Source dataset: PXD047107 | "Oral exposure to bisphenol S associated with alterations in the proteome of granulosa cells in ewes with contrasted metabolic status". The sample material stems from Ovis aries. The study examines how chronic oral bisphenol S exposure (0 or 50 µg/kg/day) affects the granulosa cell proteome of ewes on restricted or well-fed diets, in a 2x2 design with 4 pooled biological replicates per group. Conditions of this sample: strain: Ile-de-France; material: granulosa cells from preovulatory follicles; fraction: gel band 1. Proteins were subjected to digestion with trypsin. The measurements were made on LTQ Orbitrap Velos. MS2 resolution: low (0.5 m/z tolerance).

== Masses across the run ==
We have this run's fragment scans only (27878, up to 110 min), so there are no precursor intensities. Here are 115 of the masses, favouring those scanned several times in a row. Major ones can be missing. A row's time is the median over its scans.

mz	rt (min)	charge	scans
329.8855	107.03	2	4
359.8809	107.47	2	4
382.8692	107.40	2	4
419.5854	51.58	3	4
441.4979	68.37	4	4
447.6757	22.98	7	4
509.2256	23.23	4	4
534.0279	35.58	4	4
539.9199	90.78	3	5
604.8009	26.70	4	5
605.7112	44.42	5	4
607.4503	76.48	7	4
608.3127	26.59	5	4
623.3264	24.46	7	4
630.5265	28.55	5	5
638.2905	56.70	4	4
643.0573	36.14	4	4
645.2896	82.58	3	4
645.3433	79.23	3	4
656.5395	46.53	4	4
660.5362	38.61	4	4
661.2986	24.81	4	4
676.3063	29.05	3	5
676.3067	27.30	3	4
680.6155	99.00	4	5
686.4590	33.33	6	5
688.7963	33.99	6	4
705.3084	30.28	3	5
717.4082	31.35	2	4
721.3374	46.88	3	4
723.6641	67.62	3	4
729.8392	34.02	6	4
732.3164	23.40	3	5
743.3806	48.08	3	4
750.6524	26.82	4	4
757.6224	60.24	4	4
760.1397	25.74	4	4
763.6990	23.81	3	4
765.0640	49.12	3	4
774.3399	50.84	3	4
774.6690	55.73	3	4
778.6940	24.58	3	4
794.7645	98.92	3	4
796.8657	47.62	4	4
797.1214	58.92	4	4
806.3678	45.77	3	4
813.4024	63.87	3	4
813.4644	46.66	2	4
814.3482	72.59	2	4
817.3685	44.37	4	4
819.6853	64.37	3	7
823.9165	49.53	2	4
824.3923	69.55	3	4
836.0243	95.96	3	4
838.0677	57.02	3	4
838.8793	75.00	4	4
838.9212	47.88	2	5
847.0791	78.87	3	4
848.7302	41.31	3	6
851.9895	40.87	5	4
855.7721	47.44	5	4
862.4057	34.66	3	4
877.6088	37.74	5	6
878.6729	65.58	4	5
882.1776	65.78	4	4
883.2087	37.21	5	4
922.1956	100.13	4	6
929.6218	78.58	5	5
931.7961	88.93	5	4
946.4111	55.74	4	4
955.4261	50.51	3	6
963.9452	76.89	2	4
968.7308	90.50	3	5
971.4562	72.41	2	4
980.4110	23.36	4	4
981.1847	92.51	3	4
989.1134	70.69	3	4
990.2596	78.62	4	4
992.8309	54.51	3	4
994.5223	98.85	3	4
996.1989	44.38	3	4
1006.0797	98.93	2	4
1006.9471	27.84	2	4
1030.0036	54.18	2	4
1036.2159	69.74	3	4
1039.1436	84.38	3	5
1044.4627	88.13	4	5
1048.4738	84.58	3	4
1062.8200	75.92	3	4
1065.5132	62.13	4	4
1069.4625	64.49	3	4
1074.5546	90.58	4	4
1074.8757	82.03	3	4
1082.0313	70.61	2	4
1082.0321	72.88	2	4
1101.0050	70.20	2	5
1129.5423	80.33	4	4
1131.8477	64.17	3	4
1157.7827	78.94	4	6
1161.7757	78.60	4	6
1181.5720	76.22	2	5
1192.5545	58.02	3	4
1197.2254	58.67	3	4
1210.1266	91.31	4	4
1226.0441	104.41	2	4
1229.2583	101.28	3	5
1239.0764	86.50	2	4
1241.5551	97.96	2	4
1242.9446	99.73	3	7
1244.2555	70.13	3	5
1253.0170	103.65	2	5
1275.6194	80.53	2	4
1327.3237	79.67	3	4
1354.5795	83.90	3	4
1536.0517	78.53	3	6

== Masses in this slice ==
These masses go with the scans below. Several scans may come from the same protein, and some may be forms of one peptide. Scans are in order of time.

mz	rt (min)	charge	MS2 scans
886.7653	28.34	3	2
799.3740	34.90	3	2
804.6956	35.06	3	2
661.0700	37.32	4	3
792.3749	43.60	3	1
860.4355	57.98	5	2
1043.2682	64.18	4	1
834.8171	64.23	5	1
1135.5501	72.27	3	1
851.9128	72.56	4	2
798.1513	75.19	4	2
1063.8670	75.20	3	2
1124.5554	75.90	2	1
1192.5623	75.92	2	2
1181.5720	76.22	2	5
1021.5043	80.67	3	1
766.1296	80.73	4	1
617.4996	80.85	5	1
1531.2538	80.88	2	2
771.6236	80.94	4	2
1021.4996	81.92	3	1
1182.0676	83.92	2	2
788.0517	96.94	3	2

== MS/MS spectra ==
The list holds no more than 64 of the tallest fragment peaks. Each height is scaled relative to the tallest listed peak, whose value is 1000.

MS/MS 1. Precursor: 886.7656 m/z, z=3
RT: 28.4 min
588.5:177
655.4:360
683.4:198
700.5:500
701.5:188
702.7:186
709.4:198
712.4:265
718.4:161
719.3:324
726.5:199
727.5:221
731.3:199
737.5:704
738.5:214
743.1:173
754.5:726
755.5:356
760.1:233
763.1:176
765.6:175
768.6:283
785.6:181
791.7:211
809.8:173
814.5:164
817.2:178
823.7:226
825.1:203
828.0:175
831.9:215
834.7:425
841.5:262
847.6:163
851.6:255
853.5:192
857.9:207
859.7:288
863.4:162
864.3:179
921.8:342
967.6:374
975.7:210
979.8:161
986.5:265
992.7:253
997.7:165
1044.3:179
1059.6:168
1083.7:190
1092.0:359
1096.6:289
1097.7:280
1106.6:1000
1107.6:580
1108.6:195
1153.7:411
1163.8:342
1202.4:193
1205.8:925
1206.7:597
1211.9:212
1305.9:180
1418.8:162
Best hit: QRQNQVKDNENVVNEYSSHLEK - high
Protein: Fibrinogen beta chain (JEQ12_007054, A0A836CUX2)
Matched peaks: b5 (655.4); y6-NH3 (683.4); y6 (700.5); y6+i (701.5); b12-H2O²⁺ (718.4); a6 (726.5); b12²⁺ (727.5); b6-NH3 (737.5); b6-NH3+i (738.5); b6 (754.5); b6+i (755.5); b14-H2O²⁺ (825.1); y7 (863.4); y8 (992.7); b8 (997.7); a9 (1083.7); y9 (1106.6); y9+i (1107.6); y10 (1205.8); y10+i (1206.7); y12 (1418.8)

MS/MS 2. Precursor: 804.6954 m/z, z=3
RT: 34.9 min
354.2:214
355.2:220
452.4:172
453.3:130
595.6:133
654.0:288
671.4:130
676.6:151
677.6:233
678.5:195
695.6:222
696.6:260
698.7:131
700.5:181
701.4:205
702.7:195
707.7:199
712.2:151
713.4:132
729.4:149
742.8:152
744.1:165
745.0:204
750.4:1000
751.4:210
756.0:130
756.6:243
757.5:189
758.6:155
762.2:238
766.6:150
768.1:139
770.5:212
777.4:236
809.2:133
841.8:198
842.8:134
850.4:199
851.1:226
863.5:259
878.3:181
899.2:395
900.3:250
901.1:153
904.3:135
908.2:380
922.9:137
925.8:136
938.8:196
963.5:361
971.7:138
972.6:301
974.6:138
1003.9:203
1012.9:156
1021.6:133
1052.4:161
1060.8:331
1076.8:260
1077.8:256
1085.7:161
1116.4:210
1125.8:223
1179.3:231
Best hit: QNQVKDNENVVNEYSSHLEK with a calcium ion in place of two protons (+37.947 Da); the site is not settled - high
Protein: Fibrinogen beta chain (JEQ12_007054, A0A836CUX2)
Matched peaks: b3-NH3 (354.2); b11²⁺ (654.0); y6 (700.5); y14²⁺ (850.4); y7 (863.5); y15²⁺ (908.2); y17²⁺ (1021.6); y18²⁺ (1085.7)

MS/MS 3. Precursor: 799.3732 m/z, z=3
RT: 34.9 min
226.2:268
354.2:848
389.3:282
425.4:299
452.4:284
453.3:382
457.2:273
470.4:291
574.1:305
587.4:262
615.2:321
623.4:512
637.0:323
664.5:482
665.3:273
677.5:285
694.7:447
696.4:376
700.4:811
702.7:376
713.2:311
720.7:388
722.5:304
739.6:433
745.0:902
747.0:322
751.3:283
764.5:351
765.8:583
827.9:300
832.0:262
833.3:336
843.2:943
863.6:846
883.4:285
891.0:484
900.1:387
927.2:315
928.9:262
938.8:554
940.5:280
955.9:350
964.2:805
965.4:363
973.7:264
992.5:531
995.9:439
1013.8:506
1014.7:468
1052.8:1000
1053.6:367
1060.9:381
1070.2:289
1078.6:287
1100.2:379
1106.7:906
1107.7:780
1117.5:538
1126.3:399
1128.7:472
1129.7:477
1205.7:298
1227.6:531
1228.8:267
Relative to scan 2, the neutral mass is about 15.97 Da lighter. The peaks in common include scan 2's y6 and y7. Shifted by that mass, divided by the ion's charge: scan 2's y15²⁺ to 900.1, y17²⁺ to 1013.8.
Best hit: QNQVKDNENVVNEYSSHLEK with a sodium ion in place of a proton (+21.982 Da) (unlocalised) - high
Protein: Fibrinogen beta chain (JEQ12_007054, A0A836CUX2)
Matched peaks: b2-NH3 (226.2); y3 (389.3); b4-H2O (452.4); b4 (470.4); y6 (700.4); y7 (863.6); b15-H2O²⁺ (883.4); y15²⁺ (900.1); y16²⁺ (964.2); y17²⁺ (1013.8); y9 (1128.7); y10 (1227.6); y10+i (1228.8)

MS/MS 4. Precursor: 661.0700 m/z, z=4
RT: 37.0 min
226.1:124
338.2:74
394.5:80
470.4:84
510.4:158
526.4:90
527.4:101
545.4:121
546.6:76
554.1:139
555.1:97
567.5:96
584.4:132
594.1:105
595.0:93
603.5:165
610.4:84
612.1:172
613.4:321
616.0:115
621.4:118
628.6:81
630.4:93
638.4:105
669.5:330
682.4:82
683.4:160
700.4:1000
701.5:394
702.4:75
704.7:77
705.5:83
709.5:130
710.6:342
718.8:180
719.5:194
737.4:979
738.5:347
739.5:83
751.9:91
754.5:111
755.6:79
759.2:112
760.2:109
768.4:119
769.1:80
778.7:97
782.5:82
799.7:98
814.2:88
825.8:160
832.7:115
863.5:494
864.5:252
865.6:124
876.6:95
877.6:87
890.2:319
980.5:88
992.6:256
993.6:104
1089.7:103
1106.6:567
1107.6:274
Against scan 1, the neutral mass is about 17.02 Da lighter. Recurring here: scan 1's y6, y7, y8 and y9. Shifted by that mass: scan 1's b5 to 638.4, b6 to 737.4, b8 to 980.5.
Best hit: [Gln->pyro-Glu]-QRQNQVKDNENVVNEYSSHLEK - very high
Protein: Fibrinogen beta chain (JEQ12_007054, A0A836CUX2)
Matched peaks: b4 (510.4); y4 (526.4); y10²⁺ or b10-H2O²⁺ (603.5); y5 (613.4); b5 (638.4); b11²⁺ (669.5); y6-H2O (682.4); y6-NH3 (683.4); y6 (700.4); y6+i (701.5); b6 (737.4); b6+i (738.5); b13²⁺ (768.4); b14²⁺ (825.8); y7 (863.5); y7+i (864.5); b15²⁺ (890.2); b8 (980.5); y8 (992.6); y8+i (993.6); y9 (1106.6); y9+i (1107.6)

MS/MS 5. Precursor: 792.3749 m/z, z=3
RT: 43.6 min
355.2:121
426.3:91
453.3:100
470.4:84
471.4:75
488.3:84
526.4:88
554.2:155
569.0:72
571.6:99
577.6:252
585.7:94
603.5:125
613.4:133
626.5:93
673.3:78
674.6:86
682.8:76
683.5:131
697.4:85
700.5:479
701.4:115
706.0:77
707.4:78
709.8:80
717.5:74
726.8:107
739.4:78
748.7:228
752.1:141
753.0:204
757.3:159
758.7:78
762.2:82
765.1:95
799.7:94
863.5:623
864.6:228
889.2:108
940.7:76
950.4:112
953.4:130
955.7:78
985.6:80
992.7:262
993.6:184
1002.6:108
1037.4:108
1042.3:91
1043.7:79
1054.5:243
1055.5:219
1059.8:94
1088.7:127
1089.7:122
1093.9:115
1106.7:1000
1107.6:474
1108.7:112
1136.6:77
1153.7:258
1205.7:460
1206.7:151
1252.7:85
Compared with scan 3, the neutral mass is about 20.99 Da lighter. Shared peaks include scan 3's y6 and y7. Moved by the same mass, divided by the ion's charge: scan 3's y15²⁺ to 889.2, y16²⁺ to 953.4.
Best hit: QN[Deamidated]QVKDNENVVNEYSSHLEK - moderate; else QNQ[Deamidated]VKDNENVVNEYSSHLEK - very low; else QNQVKDN[Deamidated]ENVVNEYSSHLEK - very low; else Q[Deamidated]NQVKDNENVVNEYSSHLEK - very low
Localization is not certain.
Protein: Fibrinogen beta chain (JEQ12_007054, A0A836CUX2)
Matched peaks (first sequence): b3-NH3 (355.2); b4-H2O (453.3); b4 (471.4); y4 (526.4); y10²⁺ (603.5); y5 (613.4); b11-H2O²⁺ (626.5); y6-NH3 or b12-H2O²⁺ (683.5); y6 (700.5); y6+i (701.4); y12²⁺ (709.8); b13²⁺ (757.3); y7 (863.5); y7+i (864.6); y15²⁺ (889.2); y16²⁺ (953.4); y8 (992.7); y8+i (993.6); y17²⁺ (1002.6); b9-NH3 (1054.5); y9 (1106.7); y9+i (1107.6); y10 (1205.7); y10+i (1206.7)

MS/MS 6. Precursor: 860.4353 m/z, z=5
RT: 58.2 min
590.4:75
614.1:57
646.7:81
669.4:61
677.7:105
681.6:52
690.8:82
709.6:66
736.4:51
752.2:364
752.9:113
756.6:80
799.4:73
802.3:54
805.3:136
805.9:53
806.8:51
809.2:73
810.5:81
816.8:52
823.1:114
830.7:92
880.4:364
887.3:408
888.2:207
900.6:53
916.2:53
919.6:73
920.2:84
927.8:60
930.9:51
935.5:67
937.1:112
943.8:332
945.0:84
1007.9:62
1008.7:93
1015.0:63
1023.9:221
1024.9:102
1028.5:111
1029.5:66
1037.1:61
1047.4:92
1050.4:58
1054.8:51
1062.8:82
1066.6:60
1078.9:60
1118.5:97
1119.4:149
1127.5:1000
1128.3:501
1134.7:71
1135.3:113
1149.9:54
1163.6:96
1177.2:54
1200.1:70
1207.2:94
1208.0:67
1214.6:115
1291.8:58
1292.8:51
Best hit: not identified

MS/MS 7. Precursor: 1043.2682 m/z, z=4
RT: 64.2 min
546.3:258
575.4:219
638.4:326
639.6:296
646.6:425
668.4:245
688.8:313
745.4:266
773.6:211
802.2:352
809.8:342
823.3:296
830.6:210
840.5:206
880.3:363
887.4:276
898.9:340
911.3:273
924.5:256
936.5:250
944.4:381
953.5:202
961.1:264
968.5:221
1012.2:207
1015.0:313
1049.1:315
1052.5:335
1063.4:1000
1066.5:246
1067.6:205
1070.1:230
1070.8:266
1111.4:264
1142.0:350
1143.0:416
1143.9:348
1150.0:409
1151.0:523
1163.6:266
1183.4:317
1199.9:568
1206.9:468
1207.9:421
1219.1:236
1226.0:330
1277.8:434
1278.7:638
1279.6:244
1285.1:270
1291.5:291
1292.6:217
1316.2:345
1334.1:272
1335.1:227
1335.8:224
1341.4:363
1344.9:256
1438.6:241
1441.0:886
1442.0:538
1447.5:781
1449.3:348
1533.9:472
Best hit: KPPDADGC[Carbamidomethyl]LHADPDLGVLC[Propionamide]PTGC[Carbamidomethyl]QLQDTLVKQERPVR - very low
Protein: Fibrinogen beta chain (JEQ12_007054, A0A836CUX2), if the peptide is right
Matched peaks: b10²⁺ (546.3); b14²⁺ (745.4); b15²⁺ (802.2); b8-H2O (823.3); b16²⁺ (830.6); b18²⁺ or b9-H2O (936.5); b26³⁺ (944.4); y19²⁺ (1150.0); b22²⁺ (1151.0); y20²⁺ (1206.9); y10 (1226.0); y22²⁺ (1285.1); y23²⁺ (1341.4); y25²⁺ (1447.5)

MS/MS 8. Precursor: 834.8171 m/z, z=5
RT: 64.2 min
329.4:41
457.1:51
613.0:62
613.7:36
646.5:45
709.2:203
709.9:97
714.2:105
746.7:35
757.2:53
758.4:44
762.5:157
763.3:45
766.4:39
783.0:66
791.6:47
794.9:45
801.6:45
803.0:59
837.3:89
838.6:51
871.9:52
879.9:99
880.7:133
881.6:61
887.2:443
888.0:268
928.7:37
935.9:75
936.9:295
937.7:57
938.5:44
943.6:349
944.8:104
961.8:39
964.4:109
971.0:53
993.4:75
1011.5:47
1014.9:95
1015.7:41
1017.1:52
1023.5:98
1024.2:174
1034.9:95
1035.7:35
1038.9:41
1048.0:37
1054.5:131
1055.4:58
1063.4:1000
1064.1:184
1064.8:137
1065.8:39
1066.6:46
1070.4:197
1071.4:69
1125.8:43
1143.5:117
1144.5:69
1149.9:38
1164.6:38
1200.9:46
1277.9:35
Best hit: KPPDADGC[Propionamide]LHADPDLGVLC[Carbamidomethyl]PTGC[Carbamidomethyl]QLQDTLVKQERPVR - very low
Protein: Fibrinogen beta chain (JEQ12_007054, A0A836CUX2), if the peptide is right
Matched peaks: y18³⁺ or b20-H2O³⁺ (709.2); y19³⁺ (762.5); y6-H2O (766.4); b8-H2O or b16²⁺ (837.3); b17²⁺ (887.2); b18²⁺ (943.6); y16²⁺ (964.4); y8 (1011.5); b19²⁺ (1023.5); y18²⁺ (1063.4); y19²⁺ (1143.5)

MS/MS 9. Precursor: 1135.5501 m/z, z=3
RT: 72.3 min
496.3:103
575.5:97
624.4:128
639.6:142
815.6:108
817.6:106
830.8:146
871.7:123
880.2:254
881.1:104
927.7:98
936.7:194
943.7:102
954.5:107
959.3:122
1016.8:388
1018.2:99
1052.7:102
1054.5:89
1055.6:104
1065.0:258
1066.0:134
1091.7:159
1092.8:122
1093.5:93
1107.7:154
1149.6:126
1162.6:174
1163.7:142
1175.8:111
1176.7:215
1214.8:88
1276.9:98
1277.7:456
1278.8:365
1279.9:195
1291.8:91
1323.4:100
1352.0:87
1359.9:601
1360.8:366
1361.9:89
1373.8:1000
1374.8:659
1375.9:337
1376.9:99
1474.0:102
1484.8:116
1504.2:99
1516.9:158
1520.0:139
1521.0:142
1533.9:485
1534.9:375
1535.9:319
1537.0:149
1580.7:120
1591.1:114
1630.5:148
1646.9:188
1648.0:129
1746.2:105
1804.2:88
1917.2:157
Best hit: KPPDADGC[Carbamidomethyl]LHADPDLGVLC[Carbamidomethyl]PTGC[Propionamide]QLQDTLVK - very low
Protein: Fibrinogen beta chain (JEQ12_007054, A0A836CUX2), if the peptide is right
Matched peaks: y5 (575.5); b6 (624.4); b12²⁺ (639.6); b16²⁺ (830.8); b17²⁺ (880.2); y8-NH3 or b18-H2O²⁺ (927.7); b18²⁺ (936.7); b9 (954.5); b19²⁺ (1016.8); y19²⁺ or b20²⁺ (1065.0); b10 (1091.7); b10+i (1092.8); b11 (1162.6); b11+i (1163.7); y10 (1175.8); y11 (1276.9); b12 (1277.7); b12+i (1278.8); b25²⁺ (1352.0); y12 (1373.8); y13-NH3 (1516.9); y13 (1533.9); y13+i (1534.9); y14 (1646.9); y14+i (1648.0)

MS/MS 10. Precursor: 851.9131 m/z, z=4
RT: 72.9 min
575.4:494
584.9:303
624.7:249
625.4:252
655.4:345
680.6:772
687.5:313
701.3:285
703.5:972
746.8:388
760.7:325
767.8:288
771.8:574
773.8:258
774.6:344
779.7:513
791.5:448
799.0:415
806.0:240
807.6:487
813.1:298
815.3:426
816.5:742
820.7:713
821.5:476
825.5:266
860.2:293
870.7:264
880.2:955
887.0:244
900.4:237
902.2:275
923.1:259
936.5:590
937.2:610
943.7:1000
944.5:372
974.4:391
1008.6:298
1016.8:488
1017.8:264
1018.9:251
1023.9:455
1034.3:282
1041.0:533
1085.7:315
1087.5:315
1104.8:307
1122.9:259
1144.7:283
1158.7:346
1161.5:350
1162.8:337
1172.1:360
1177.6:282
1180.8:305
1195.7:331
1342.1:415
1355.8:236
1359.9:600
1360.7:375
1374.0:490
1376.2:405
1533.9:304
Best hit: KPPDADGC[Carbamidomethyl]LHADPDLGVLC[Propionamide]PTGC[Carbamidomethyl]QLQDTLVK - low
Protein: Fibrinogen beta chain (JEQ12_007054, A0A836CUX2), if the peptide is right
Matched peaks: y5 (575.4); y6 (703.5); y13²⁺ or b22³⁺ (767.8); y7 (816.5); b17²⁺ (880.2); y16²⁺ (902.2); b18²⁺ or b9-H2O (936.5); b19²⁺ (1023.9); y9 (1104.8); b21²⁺ (1122.9); y10-NH3 or b11-H2O (1144.7); y10 (1161.5); b11 (1162.8); y12 (1359.9); y13 (1533.9)

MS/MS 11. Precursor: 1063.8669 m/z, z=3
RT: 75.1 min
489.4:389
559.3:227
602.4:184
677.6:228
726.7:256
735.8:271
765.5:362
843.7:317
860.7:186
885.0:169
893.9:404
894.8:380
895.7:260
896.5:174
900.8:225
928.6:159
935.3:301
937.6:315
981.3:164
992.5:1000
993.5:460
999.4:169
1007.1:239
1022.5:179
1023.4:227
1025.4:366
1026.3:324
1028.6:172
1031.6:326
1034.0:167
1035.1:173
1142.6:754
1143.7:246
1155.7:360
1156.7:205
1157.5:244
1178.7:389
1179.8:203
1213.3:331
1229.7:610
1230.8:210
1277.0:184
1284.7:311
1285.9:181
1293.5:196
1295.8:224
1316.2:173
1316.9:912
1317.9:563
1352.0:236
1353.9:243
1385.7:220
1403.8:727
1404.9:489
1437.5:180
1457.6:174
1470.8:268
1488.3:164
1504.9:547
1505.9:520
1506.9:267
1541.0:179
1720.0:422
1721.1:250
Best hit: KSVEDLRNNVESVSQTSSSTFEYITQLK - high
Protein: Fibrinogen beta chain (JEQ12_007054, A0A836CUX2)
Matched peaks: y4 (489.4); b5 (559.3); y5 (602.4); y6 (765.5); b15²⁺ (843.7); y15²⁺ (860.7); b16-H2O²⁺ (885.0); b16²⁺ (893.9); b17-H2O²⁺ (928.6); b17²⁺ (937.6); b18²⁺ (981.3); y26³⁺ (992.5); a9 (1028.6); y9 (1142.6); y9+i (1143.7); b10 (1155.7); b10+i (1156.7); b22²⁺ (1213.3); y10 (1229.7); y10+i (1230.8); b11 (1284.7); b11+i (1285.9); y23²⁺ (1316.2); b12-H2O (1353.9); y12 (1403.8); y12+i (1404.9); b13 (1470.8); y13 (1504.9); y13+i (1505.9); y15 (1720.0); y15+i (1721.1)

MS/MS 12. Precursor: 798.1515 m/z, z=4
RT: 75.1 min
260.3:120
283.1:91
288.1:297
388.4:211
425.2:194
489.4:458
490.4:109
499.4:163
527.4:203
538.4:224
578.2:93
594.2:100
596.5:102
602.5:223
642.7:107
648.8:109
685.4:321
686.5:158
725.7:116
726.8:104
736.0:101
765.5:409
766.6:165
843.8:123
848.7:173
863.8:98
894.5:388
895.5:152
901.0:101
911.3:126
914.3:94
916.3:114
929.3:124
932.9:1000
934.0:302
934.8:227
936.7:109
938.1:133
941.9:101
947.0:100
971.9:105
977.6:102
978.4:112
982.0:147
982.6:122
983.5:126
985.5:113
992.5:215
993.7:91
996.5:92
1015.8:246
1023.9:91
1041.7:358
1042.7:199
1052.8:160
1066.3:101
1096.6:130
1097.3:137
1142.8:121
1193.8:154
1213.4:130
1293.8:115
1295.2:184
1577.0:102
Same neutral mass as scan 11, at another charge and at about the same time. The peaks in common include that scan's b22²⁺, y4, y5, y6, y9 and y26³⁺.
Best hit: KSVEDLRNNVESVSQTSSSTFEYITQLK - very high
Protein: Fibrinogen beta chain (JEQ12_007054, A0A836CUX2)
Matched peaks: y2 (260.3); y3 (388.4); y4 (489.4); y4+i (490.4); y5 (602.5); b13²⁺ (736.0); y6 (765.5); y6+i (766.6); b23³⁺ (863.8); y7 (894.5); y7+i (895.5); y24³⁺ (916.3); y26³⁺ (992.5); y8 (1041.7); y8+i (1042.7); y9 (1142.8); b22²⁺ (1213.4)

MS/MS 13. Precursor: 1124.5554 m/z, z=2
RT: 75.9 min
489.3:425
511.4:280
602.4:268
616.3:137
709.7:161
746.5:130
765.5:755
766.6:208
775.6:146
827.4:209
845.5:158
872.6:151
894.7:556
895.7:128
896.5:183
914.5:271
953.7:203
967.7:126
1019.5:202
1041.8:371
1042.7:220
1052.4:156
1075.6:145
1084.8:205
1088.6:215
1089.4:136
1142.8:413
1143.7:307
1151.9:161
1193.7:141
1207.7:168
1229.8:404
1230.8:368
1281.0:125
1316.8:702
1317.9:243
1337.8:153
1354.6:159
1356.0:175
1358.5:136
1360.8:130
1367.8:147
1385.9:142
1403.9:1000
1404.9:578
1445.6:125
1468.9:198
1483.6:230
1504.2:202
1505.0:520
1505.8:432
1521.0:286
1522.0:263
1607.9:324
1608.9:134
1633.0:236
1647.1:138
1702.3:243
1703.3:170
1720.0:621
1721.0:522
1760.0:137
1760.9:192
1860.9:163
Compared with scan 12, the neutral mass is about 941.48 Da lighter. Recurring here: scan 12's y6, y7, y8 and y9.
Best hit: NVESVSQTSSSTFEYITQLK - very high
Protein: Fibrinogen beta chain (JEQ12_007054, A0A836CUX2)
Matched peaks: b5-H2O (511.4); b6 (616.3); y6 (765.5); y6+i (766.6); b8 (845.5); y7 (894.7); y7+i (895.7); b9-H2O (914.5); y17²⁺ (953.7); y8 (1041.8); y8+i (1042.7); b11-H2O (1088.6); b11-H2O+i (1089.4); y9 (1142.8); y9+i (1143.7); b12 (1207.7); y10 (1229.8); y10+i (1230.8); y11 (1316.8); y11+i (1317.9); b13-NH3 (1337.8); y12 (1403.9); y12+i (1404.9); y13 (1505.0); y13+i (1505.8); y14 (1633.0); y15 (1720.0); y15+i (1721.0); b16 (1760.0); b17 (1860.9)

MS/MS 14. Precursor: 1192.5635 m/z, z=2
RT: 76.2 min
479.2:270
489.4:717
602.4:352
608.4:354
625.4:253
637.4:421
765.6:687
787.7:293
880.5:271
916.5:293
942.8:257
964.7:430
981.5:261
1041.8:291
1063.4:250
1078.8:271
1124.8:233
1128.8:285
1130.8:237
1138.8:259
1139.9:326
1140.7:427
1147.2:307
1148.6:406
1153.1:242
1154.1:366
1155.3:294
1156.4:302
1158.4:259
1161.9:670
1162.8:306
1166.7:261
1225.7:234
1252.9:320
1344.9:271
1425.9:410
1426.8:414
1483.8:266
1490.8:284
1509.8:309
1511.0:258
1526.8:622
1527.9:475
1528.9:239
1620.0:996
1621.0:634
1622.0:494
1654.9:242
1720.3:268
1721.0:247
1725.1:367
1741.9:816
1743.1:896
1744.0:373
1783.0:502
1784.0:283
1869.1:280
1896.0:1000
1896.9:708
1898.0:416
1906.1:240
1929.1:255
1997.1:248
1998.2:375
Best hit: no confident match

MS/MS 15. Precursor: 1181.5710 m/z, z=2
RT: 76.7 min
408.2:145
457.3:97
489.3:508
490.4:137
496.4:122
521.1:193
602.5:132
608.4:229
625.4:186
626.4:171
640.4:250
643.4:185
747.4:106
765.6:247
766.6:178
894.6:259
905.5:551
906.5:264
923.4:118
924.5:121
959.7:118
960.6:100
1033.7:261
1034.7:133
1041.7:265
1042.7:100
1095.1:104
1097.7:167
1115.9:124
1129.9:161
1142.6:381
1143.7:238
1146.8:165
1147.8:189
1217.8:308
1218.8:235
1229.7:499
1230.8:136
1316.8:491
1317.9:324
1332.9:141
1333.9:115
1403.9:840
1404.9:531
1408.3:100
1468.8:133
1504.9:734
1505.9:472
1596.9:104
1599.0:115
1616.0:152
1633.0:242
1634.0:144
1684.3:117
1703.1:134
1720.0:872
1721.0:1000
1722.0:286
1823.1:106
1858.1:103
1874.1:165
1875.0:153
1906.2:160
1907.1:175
Against scan 13, this peptide measures about 114.03 Da heavier. The peaks in common include scan 13's y8, y9, y10, y11, y12, y13, y14 and y15. Shifted by that mass: scan 13's b8 to 959.7 (b9 here), b16 to 1874.1 (b17 here).
Best hit: NNVESVSQTSSSTFEYITQLK - very high
Protein: Fibrinogen beta chain (JEQ12_007054, A0A836CUX2)
Matched peaks: b4 (457.3); y4 (489.3); y4+i (490.4); y5 (602.5); b6-H2O (625.4); b6 (643.4); y6 (765.6); y7 (894.6); b9 (959.7); y8 (1041.7); y8+i (1042.7); y9 (1142.6); y9+i (1143.7); y10 (1229.7); y10+i (1230.8); y11 (1316.8); y11+i (1317.9); y12 (1403.9); y12+i (1404.9); b14 (1468.8); y13 (1504.9); y13+i (1505.9); y14 (1633.0); y14+i (1634.0); y15 (1720.0); y15+i (1721.0); b17 (1874.1); b17+i (1875.0); y17 (1906.2); y17+i (1907.1)

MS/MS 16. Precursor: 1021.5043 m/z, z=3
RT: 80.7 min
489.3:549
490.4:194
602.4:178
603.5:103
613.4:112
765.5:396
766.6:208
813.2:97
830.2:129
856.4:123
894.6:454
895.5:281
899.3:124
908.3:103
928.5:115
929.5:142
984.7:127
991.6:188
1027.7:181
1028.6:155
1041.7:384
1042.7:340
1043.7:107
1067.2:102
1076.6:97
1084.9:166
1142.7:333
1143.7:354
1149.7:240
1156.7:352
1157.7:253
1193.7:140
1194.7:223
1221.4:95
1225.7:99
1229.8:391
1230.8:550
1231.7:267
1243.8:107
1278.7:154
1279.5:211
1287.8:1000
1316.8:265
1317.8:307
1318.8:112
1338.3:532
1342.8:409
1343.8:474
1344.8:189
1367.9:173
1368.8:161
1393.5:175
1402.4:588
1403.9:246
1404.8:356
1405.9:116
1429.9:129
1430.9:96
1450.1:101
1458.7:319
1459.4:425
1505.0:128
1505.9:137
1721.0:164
Best hit: SVEDLRNN[Deamidated]VESVSQTSSSTFEYITQLK - very low; else SVEDLRN[Deamidated]NVESVSQTSSSTFEYITQLK - very low; else SVEDLRNNVESVSQTSSSTFEYITQLK as its M+1 isotope - very low; else SVEDLRNNVESVSQ[Deamidated]TSSSTFEYITQLK - very low
Protein: Fibrinogen beta chain (JEQ12_007054, A0A836CUX2)
Matched peaks (first sequence): y4 (489.3); y4+i (490.4); y5 (602.4); y6 (765.5); y6+i (766.6); y7 (894.6); y7+i (895.5); b8 (929.5); y8 (1041.7); y9 (1142.7); b21²⁺ (1149.7); y10 (1229.8); b23-H2O²⁺ (1278.7); b23²⁺ (1287.8); y11 (1316.8); b24²⁺ (1338.3); b12 (1343.8); b12+i (1344.8); b25-H2O²⁺ (1393.5); b25²⁺ (1402.4); y12 (1403.9); y25-H2O²⁺ (1429.9); b26²⁺ (1458.7); y13 (1505.0); y13+i (1505.9)

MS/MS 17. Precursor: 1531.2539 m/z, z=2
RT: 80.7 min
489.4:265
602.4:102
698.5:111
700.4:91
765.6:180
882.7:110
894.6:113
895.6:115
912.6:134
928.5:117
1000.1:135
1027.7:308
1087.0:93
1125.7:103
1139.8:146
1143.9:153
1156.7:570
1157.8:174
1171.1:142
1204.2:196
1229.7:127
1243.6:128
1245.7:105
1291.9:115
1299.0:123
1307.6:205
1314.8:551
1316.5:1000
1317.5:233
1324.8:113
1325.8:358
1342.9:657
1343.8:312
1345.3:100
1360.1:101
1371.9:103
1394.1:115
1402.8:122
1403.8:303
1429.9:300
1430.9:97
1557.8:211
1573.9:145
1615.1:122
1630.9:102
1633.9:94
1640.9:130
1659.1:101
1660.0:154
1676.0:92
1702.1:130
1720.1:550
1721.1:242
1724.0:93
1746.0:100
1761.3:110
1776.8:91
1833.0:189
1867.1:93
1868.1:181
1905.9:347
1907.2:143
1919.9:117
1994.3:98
Compared with scan 12, the neutral mass is about 128.08 Da lighter. The peaks in common include that scan's y4, y5, y6 and y7.
Best hit: SVEDLRNNVESVSQTSSSTFEYITQLK - very high
Protein: Fibrinogen beta chain (JEQ12_007054, A0A836CUX2)
Matched peaks: y4 (489.4); y5 (602.4); b6 (700.4); y6 (765.6); y7 (894.6); b8 (928.5); b9 (1027.7); y9-NH3 (1125.7); b10-NH3 (1139.8); b10 (1156.7); b10+i (1157.8); y10 (1229.7); b11 (1243.6); a12 (1314.8); y23²⁺ (1316.5); b12-H2O (1324.8); b12-NH3 (1325.8); b12 (1342.9); b12+i (1343.8); y12 (1403.8); b13 (1429.9); b13+i (1430.9); b14 (1557.8); b15-H2O (1640.9); b15 (1659.1); y15-H2O (1702.1); y15 (1720.1); y15+i (1721.1); b16 (1746.0); b17 (1833.0); y17 (1905.9); b18 (1919.9)

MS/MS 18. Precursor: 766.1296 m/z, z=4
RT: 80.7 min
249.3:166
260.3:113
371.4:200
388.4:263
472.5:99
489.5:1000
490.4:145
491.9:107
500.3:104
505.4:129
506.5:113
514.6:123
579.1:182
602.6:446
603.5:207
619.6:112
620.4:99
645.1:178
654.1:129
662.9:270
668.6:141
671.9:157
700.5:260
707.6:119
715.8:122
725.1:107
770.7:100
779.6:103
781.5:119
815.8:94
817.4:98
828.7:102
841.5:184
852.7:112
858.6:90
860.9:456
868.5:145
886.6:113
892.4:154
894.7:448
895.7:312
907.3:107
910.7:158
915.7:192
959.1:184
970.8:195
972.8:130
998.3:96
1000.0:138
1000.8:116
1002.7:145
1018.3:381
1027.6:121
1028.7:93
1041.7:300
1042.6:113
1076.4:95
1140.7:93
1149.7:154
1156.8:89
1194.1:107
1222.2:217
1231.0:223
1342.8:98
The same neutral mass as scan 17, at another charge and at about the same time. Shared peaks include that scan's b6, b9, b10, b12, y4, y5 and y7.
Best hit: SVEDLRNNVESVSQTSSSTFEYITQLK - very high
Protein: Fibrinogen beta chain (JEQ12_007054, A0A836CUX2)
Matched peaks: y2 (260.3); y3-NH3 (371.4); y3 (388.4); y4 (489.5); y4+i (490.4); b9²⁺ (514.6); b10²⁺ (579.1); y5 (602.6); y5+i (603.5); b12²⁺ (671.9); b6 (700.5); b13²⁺ (715.8); b14-H2O²⁺ (770.7); b14²⁺ (779.6); y15²⁺ (860.9); y7 (894.7); y7+i (895.7); y18²⁺ (1018.3); b9 (1027.6); b9+i (1028.7); y8 (1041.7); y8+i (1042.6); b10 (1156.8); b22²⁺ (1231.0); b12 (1342.8)

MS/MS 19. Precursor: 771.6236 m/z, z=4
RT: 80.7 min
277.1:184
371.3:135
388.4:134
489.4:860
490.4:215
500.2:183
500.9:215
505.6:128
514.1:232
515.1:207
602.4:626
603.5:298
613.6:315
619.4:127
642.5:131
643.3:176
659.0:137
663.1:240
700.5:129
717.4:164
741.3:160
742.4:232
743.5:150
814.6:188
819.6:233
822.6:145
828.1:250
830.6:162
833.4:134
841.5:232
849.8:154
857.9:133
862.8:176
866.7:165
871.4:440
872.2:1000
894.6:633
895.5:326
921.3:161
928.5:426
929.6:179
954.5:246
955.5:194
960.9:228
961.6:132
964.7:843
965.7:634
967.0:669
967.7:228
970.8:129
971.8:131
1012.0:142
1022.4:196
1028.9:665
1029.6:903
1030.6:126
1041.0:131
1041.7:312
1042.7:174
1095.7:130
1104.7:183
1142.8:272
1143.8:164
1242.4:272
Best hit: no confident match

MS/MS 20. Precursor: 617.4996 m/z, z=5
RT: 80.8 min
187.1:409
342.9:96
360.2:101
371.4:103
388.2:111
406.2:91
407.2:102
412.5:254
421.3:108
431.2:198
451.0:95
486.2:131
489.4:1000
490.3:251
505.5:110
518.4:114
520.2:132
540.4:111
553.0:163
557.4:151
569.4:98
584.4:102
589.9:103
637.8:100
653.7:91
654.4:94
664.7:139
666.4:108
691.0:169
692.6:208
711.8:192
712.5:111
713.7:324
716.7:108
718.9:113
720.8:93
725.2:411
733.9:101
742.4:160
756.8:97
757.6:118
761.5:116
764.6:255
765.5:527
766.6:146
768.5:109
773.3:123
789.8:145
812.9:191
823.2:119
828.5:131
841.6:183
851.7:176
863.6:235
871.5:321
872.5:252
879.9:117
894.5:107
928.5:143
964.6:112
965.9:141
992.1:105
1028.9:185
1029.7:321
Best hit: SVEDLRNNVESVSQTSSSTFEYITQLK with a sodium ion in place of a proton (+21.982 Da); the site is not settled - low
Protein: Fibrinogen beta chain (JEQ12_007054, A0A836CUX2), if the peptide is right
Matched peaks: b2 (187.1); y3 (388.2); b4 (431.2); y4 (489.4); y4+i (490.3); y5-H2O (584.4); y12²⁺ (713.7); y6 (765.5); y6+i (766.6); y15²⁺ (871.5); b8 (928.5); y17²⁺ (964.6)

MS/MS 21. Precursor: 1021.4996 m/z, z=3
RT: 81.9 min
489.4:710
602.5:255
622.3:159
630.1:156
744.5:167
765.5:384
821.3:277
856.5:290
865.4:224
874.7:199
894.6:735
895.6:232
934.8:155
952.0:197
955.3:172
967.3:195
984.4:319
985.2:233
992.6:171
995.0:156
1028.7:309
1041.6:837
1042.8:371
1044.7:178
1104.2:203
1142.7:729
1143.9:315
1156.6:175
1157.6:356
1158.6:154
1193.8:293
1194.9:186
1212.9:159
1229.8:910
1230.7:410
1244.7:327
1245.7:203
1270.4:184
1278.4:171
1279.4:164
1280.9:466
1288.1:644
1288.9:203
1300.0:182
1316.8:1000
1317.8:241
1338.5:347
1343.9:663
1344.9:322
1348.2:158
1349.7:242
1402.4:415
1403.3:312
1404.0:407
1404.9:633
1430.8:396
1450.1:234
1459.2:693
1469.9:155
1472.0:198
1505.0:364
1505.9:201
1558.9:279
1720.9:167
Best hit: SVEDLRN[Deamidated]NVESVSQTSSSTFEYITQLK - low; else SVEDLRNN[Deamidated]VESVSQTSSSTFEYITQLK - very low
Localization is not certain.
Protein: Fibrinogen beta chain (JEQ12_007054, A0A836CUX2)
Matched peaks (first sequence): y4 (489.4); y5 (602.5); y6 (765.5); y7 (894.6); y7+i (895.6); b18-H2O²⁺ (952.0); b9 (1028.7); y8 (1041.6); y8+i (1042.8); y9 (1142.7); y9+i (1143.9); b10 (1157.6); b10+i (1158.6); y10 (1229.8); y10+i (1230.7); b11 (1244.7); b11+i (1245.7); y11 (1316.8); y11+i (1317.8); b24²⁺ (1338.5); b12 (1343.9); b12+i (1344.9); b25²⁺ (1402.4); b13 (1430.8); b26²⁺ (1459.2); y13 (1505.0); y13+i (1505.9); b14 (1558.9)

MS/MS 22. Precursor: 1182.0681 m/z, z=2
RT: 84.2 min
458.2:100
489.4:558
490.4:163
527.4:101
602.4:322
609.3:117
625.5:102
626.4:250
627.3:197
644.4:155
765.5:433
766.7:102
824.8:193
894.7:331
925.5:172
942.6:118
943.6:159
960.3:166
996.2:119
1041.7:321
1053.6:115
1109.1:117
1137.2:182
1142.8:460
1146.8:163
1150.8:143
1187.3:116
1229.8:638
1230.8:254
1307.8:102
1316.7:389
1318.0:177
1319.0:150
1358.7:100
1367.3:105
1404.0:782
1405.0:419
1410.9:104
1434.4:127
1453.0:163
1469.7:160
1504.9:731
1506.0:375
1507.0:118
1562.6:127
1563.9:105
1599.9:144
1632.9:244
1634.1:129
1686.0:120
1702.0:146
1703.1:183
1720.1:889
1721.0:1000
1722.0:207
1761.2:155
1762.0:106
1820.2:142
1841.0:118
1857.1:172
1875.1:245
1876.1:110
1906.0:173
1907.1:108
Relative to scan 15, this peptide measures about 0.99 Da heavier. Shared peaks include that scan's y9, y10, y11, y12, y13, y14, y15 and y17.
Best hit: NN[Deamidated]VESVSQTSSSTFEYITQLK - moderate; else N[Deamidated]NVESVSQTSSSTFEYITQLK - very low
Localization is not certain.
Protein: Fibrinogen beta chain (JEQ12_007054, A0A836CUX2)
Matched peaks (first sequence): b4 (458.2); y4 (489.4); y4+i (490.4); b5-H2O (527.4); y5 (602.4); b6-H2O (626.4); b6 (644.4); y6 (765.5); y7 (894.7); b9-H2O (942.6); b9-NH3 (943.6); y8 (1041.7); y9 (1142.8); y10 (1229.8); y10+i (1230.8); y11 (1316.7); y12 (1404.0); y12+i (1405.0); b14 (1469.7); y13 (1504.9); y13+i (1506.0); y14 (1632.9); y15-H2O (1702.0); y15 (1720.1); y15+i (1721.0); b17-H2O (1857.1); b17 (1875.1); b17+i (1876.1); y17 (1906.0); y17+i (1907.1)

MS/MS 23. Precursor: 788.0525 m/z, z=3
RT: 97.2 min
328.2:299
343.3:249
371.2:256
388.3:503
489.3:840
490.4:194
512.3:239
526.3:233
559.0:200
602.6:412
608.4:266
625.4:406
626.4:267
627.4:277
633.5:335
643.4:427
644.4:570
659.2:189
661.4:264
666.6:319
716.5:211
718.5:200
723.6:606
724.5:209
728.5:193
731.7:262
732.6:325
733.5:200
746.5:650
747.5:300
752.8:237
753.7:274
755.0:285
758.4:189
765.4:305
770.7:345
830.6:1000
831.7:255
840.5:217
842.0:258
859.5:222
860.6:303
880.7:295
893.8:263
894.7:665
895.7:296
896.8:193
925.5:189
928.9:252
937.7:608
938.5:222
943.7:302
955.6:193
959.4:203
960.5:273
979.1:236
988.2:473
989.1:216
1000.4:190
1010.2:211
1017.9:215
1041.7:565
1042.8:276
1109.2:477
The same neutral mass as scan 15, in a different charge state, but 20 min later. Shared peaks include that scan's b6, b9, y4, y5, y6, y7 and y8.
Best hit: NNVESVSQTSSSTFEYITQLK - very high
Protein: Fibrinogen beta chain (JEQ12_007054, A0A836CUX2)
Matched peaks: b3 (328.2); y3-NH3 (371.2); y3 (388.3); y4 (489.3); y4+i (490.4); b5-H2O (526.3); y5 (602.6); b6 (643.4); y11²⁺ (659.2); b13²⁺ (661.4); y6 (765.4); b8-H2O (840.5); y15²⁺ (860.6); y7 (894.7); y7+i (895.7); b17²⁺ (937.7); b9 (959.4); b18-H2O²⁺ (979.1); b18²⁺ (988.2); y18²⁺ (1017.9); y8 (1041.7); y8+i (1042.8)

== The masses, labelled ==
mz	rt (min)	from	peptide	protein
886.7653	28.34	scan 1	QRQNQVKDNENVVNEYSSHLEK	Fibrinogen beta chain (A0A836CUX2)
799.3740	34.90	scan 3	QNQVKDNENVVNEYSSHLEK with a sodium ion in place of a proton (+21.982 Da) (unlocalised)	Fibrinogen beta chain (A0A836CUX2)
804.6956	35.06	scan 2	QNQVKDNENVVNEYSSHLEK with a calcium ion in place of two protons (+37.947 Da) (unlocalised)	Fibrinogen beta chain (A0A836CUX2)
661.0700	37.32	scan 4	[Gln->pyro-Glu]-QRQNQVKDNENVVNEYSSHLEK	Fibrinogen beta chain (A0A836CUX2)
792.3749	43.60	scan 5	QN[Deamidated]QVKDNENVVNEYSSHLEK (site uncertain)	Fibrinogen beta chain (A0A836CUX2)
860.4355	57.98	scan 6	unassigned	-
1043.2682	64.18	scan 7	KPPDADGC[Carbamidomethyl]LHADPDLGVLC[Propionamide]PTGC[Carbamidomethyl]QLQDTLVKQERPVR (only a guess)	Fibrinogen beta chain (A0A836CUX2), if the peptide is right
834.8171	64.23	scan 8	KPPDADGC[Propionamide]LHADPDLGVLC[Carbamidomethyl]PTGC[Carbamidomethyl]QLQDTLVKQERPVR (only a guess)	Fibrinogen beta chain (A0A836CUX2), if the peptide is right
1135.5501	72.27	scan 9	KPPDADGC[Carbamidomethyl]LHADPDLGVLC[Carbamidomethyl]PTGC[Propionamide]QLQDTLVK (only a guess)	Fibrinogen beta chain (A0A836CUX2), if the peptide is right
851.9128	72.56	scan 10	KPPDADGC[Carbamidomethyl]LHADPDLGVLC[Propionamide]PTGC[Carbamidomethyl]QLQDTLVK (only a guess)	Fibrinogen beta chain (A0A836CUX2), if the peptide is right
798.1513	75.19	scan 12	KSVEDLRNNVESVSQTSSSTFEYITQLK	Fibrinogen beta chain (A0A836CUX2)
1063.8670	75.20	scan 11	KSVEDLRNNVESVSQTSSSTFEYITQLK	Fibrinogen beta chain (A0A836CUX2)
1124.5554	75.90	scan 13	NVESVSQTSSSTFEYITQLK	Fibrinogen beta chain (A0A836CUX2)
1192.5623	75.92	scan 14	unassigned	-
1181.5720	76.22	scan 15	NNVESVSQTSSSTFEYITQLK	Fibrinogen beta chain (A0A836CUX2)
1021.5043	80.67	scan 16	SVEDLRNN[Deamidated]VESVSQTSSSTFEYITQLK (modification uncertain)	Fibrinogen beta chain (A0A836CUX2)
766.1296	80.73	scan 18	SVEDLRNNVESVSQTSSSTFEYITQLK	Fibrinogen beta chain (A0A836CUX2)
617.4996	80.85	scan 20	SVEDLRNNVESVSQTSSSTFEYITQLK with a sodium ion in place of a proton (+21.982 Da); the site is not settled (only a guess)	Fibrinogen beta chain (A0A836CUX2), if the peptide is right
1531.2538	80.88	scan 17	SVEDLRNNVESVSQTSSSTFEYITQLK	Fibrinogen beta chain (A0A836CUX2)
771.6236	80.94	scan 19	unassigned	-
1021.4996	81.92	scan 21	SVEDLRN[Deamidated]NVESVSQTSSSTFEYITQLK (site uncertain)	Fibrinogen beta chain (A0A836CUX2)
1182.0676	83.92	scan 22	NN[Deamidated]VESVSQTSSSTFEYITQLK (site uncertain)	Fibrinogen beta chain (A0A836CUX2)
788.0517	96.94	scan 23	NNVESVSQTSSSTFEYITQLK	Fibrinogen beta chain (A0A836CUX2)

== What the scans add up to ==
- Scans 1, 2, 3, 4, 5, 11, 12, 13, 15, 16, 17, 18, 21, 22 and 23: 6 peptides of Fibrinogen beta chain (JEQ12_007054, A0A836CUX2). These scans cover residues 128-155 and 160-181 of its 494 residues. Scans 7, 8, 9, 10 and 20 may belong here too.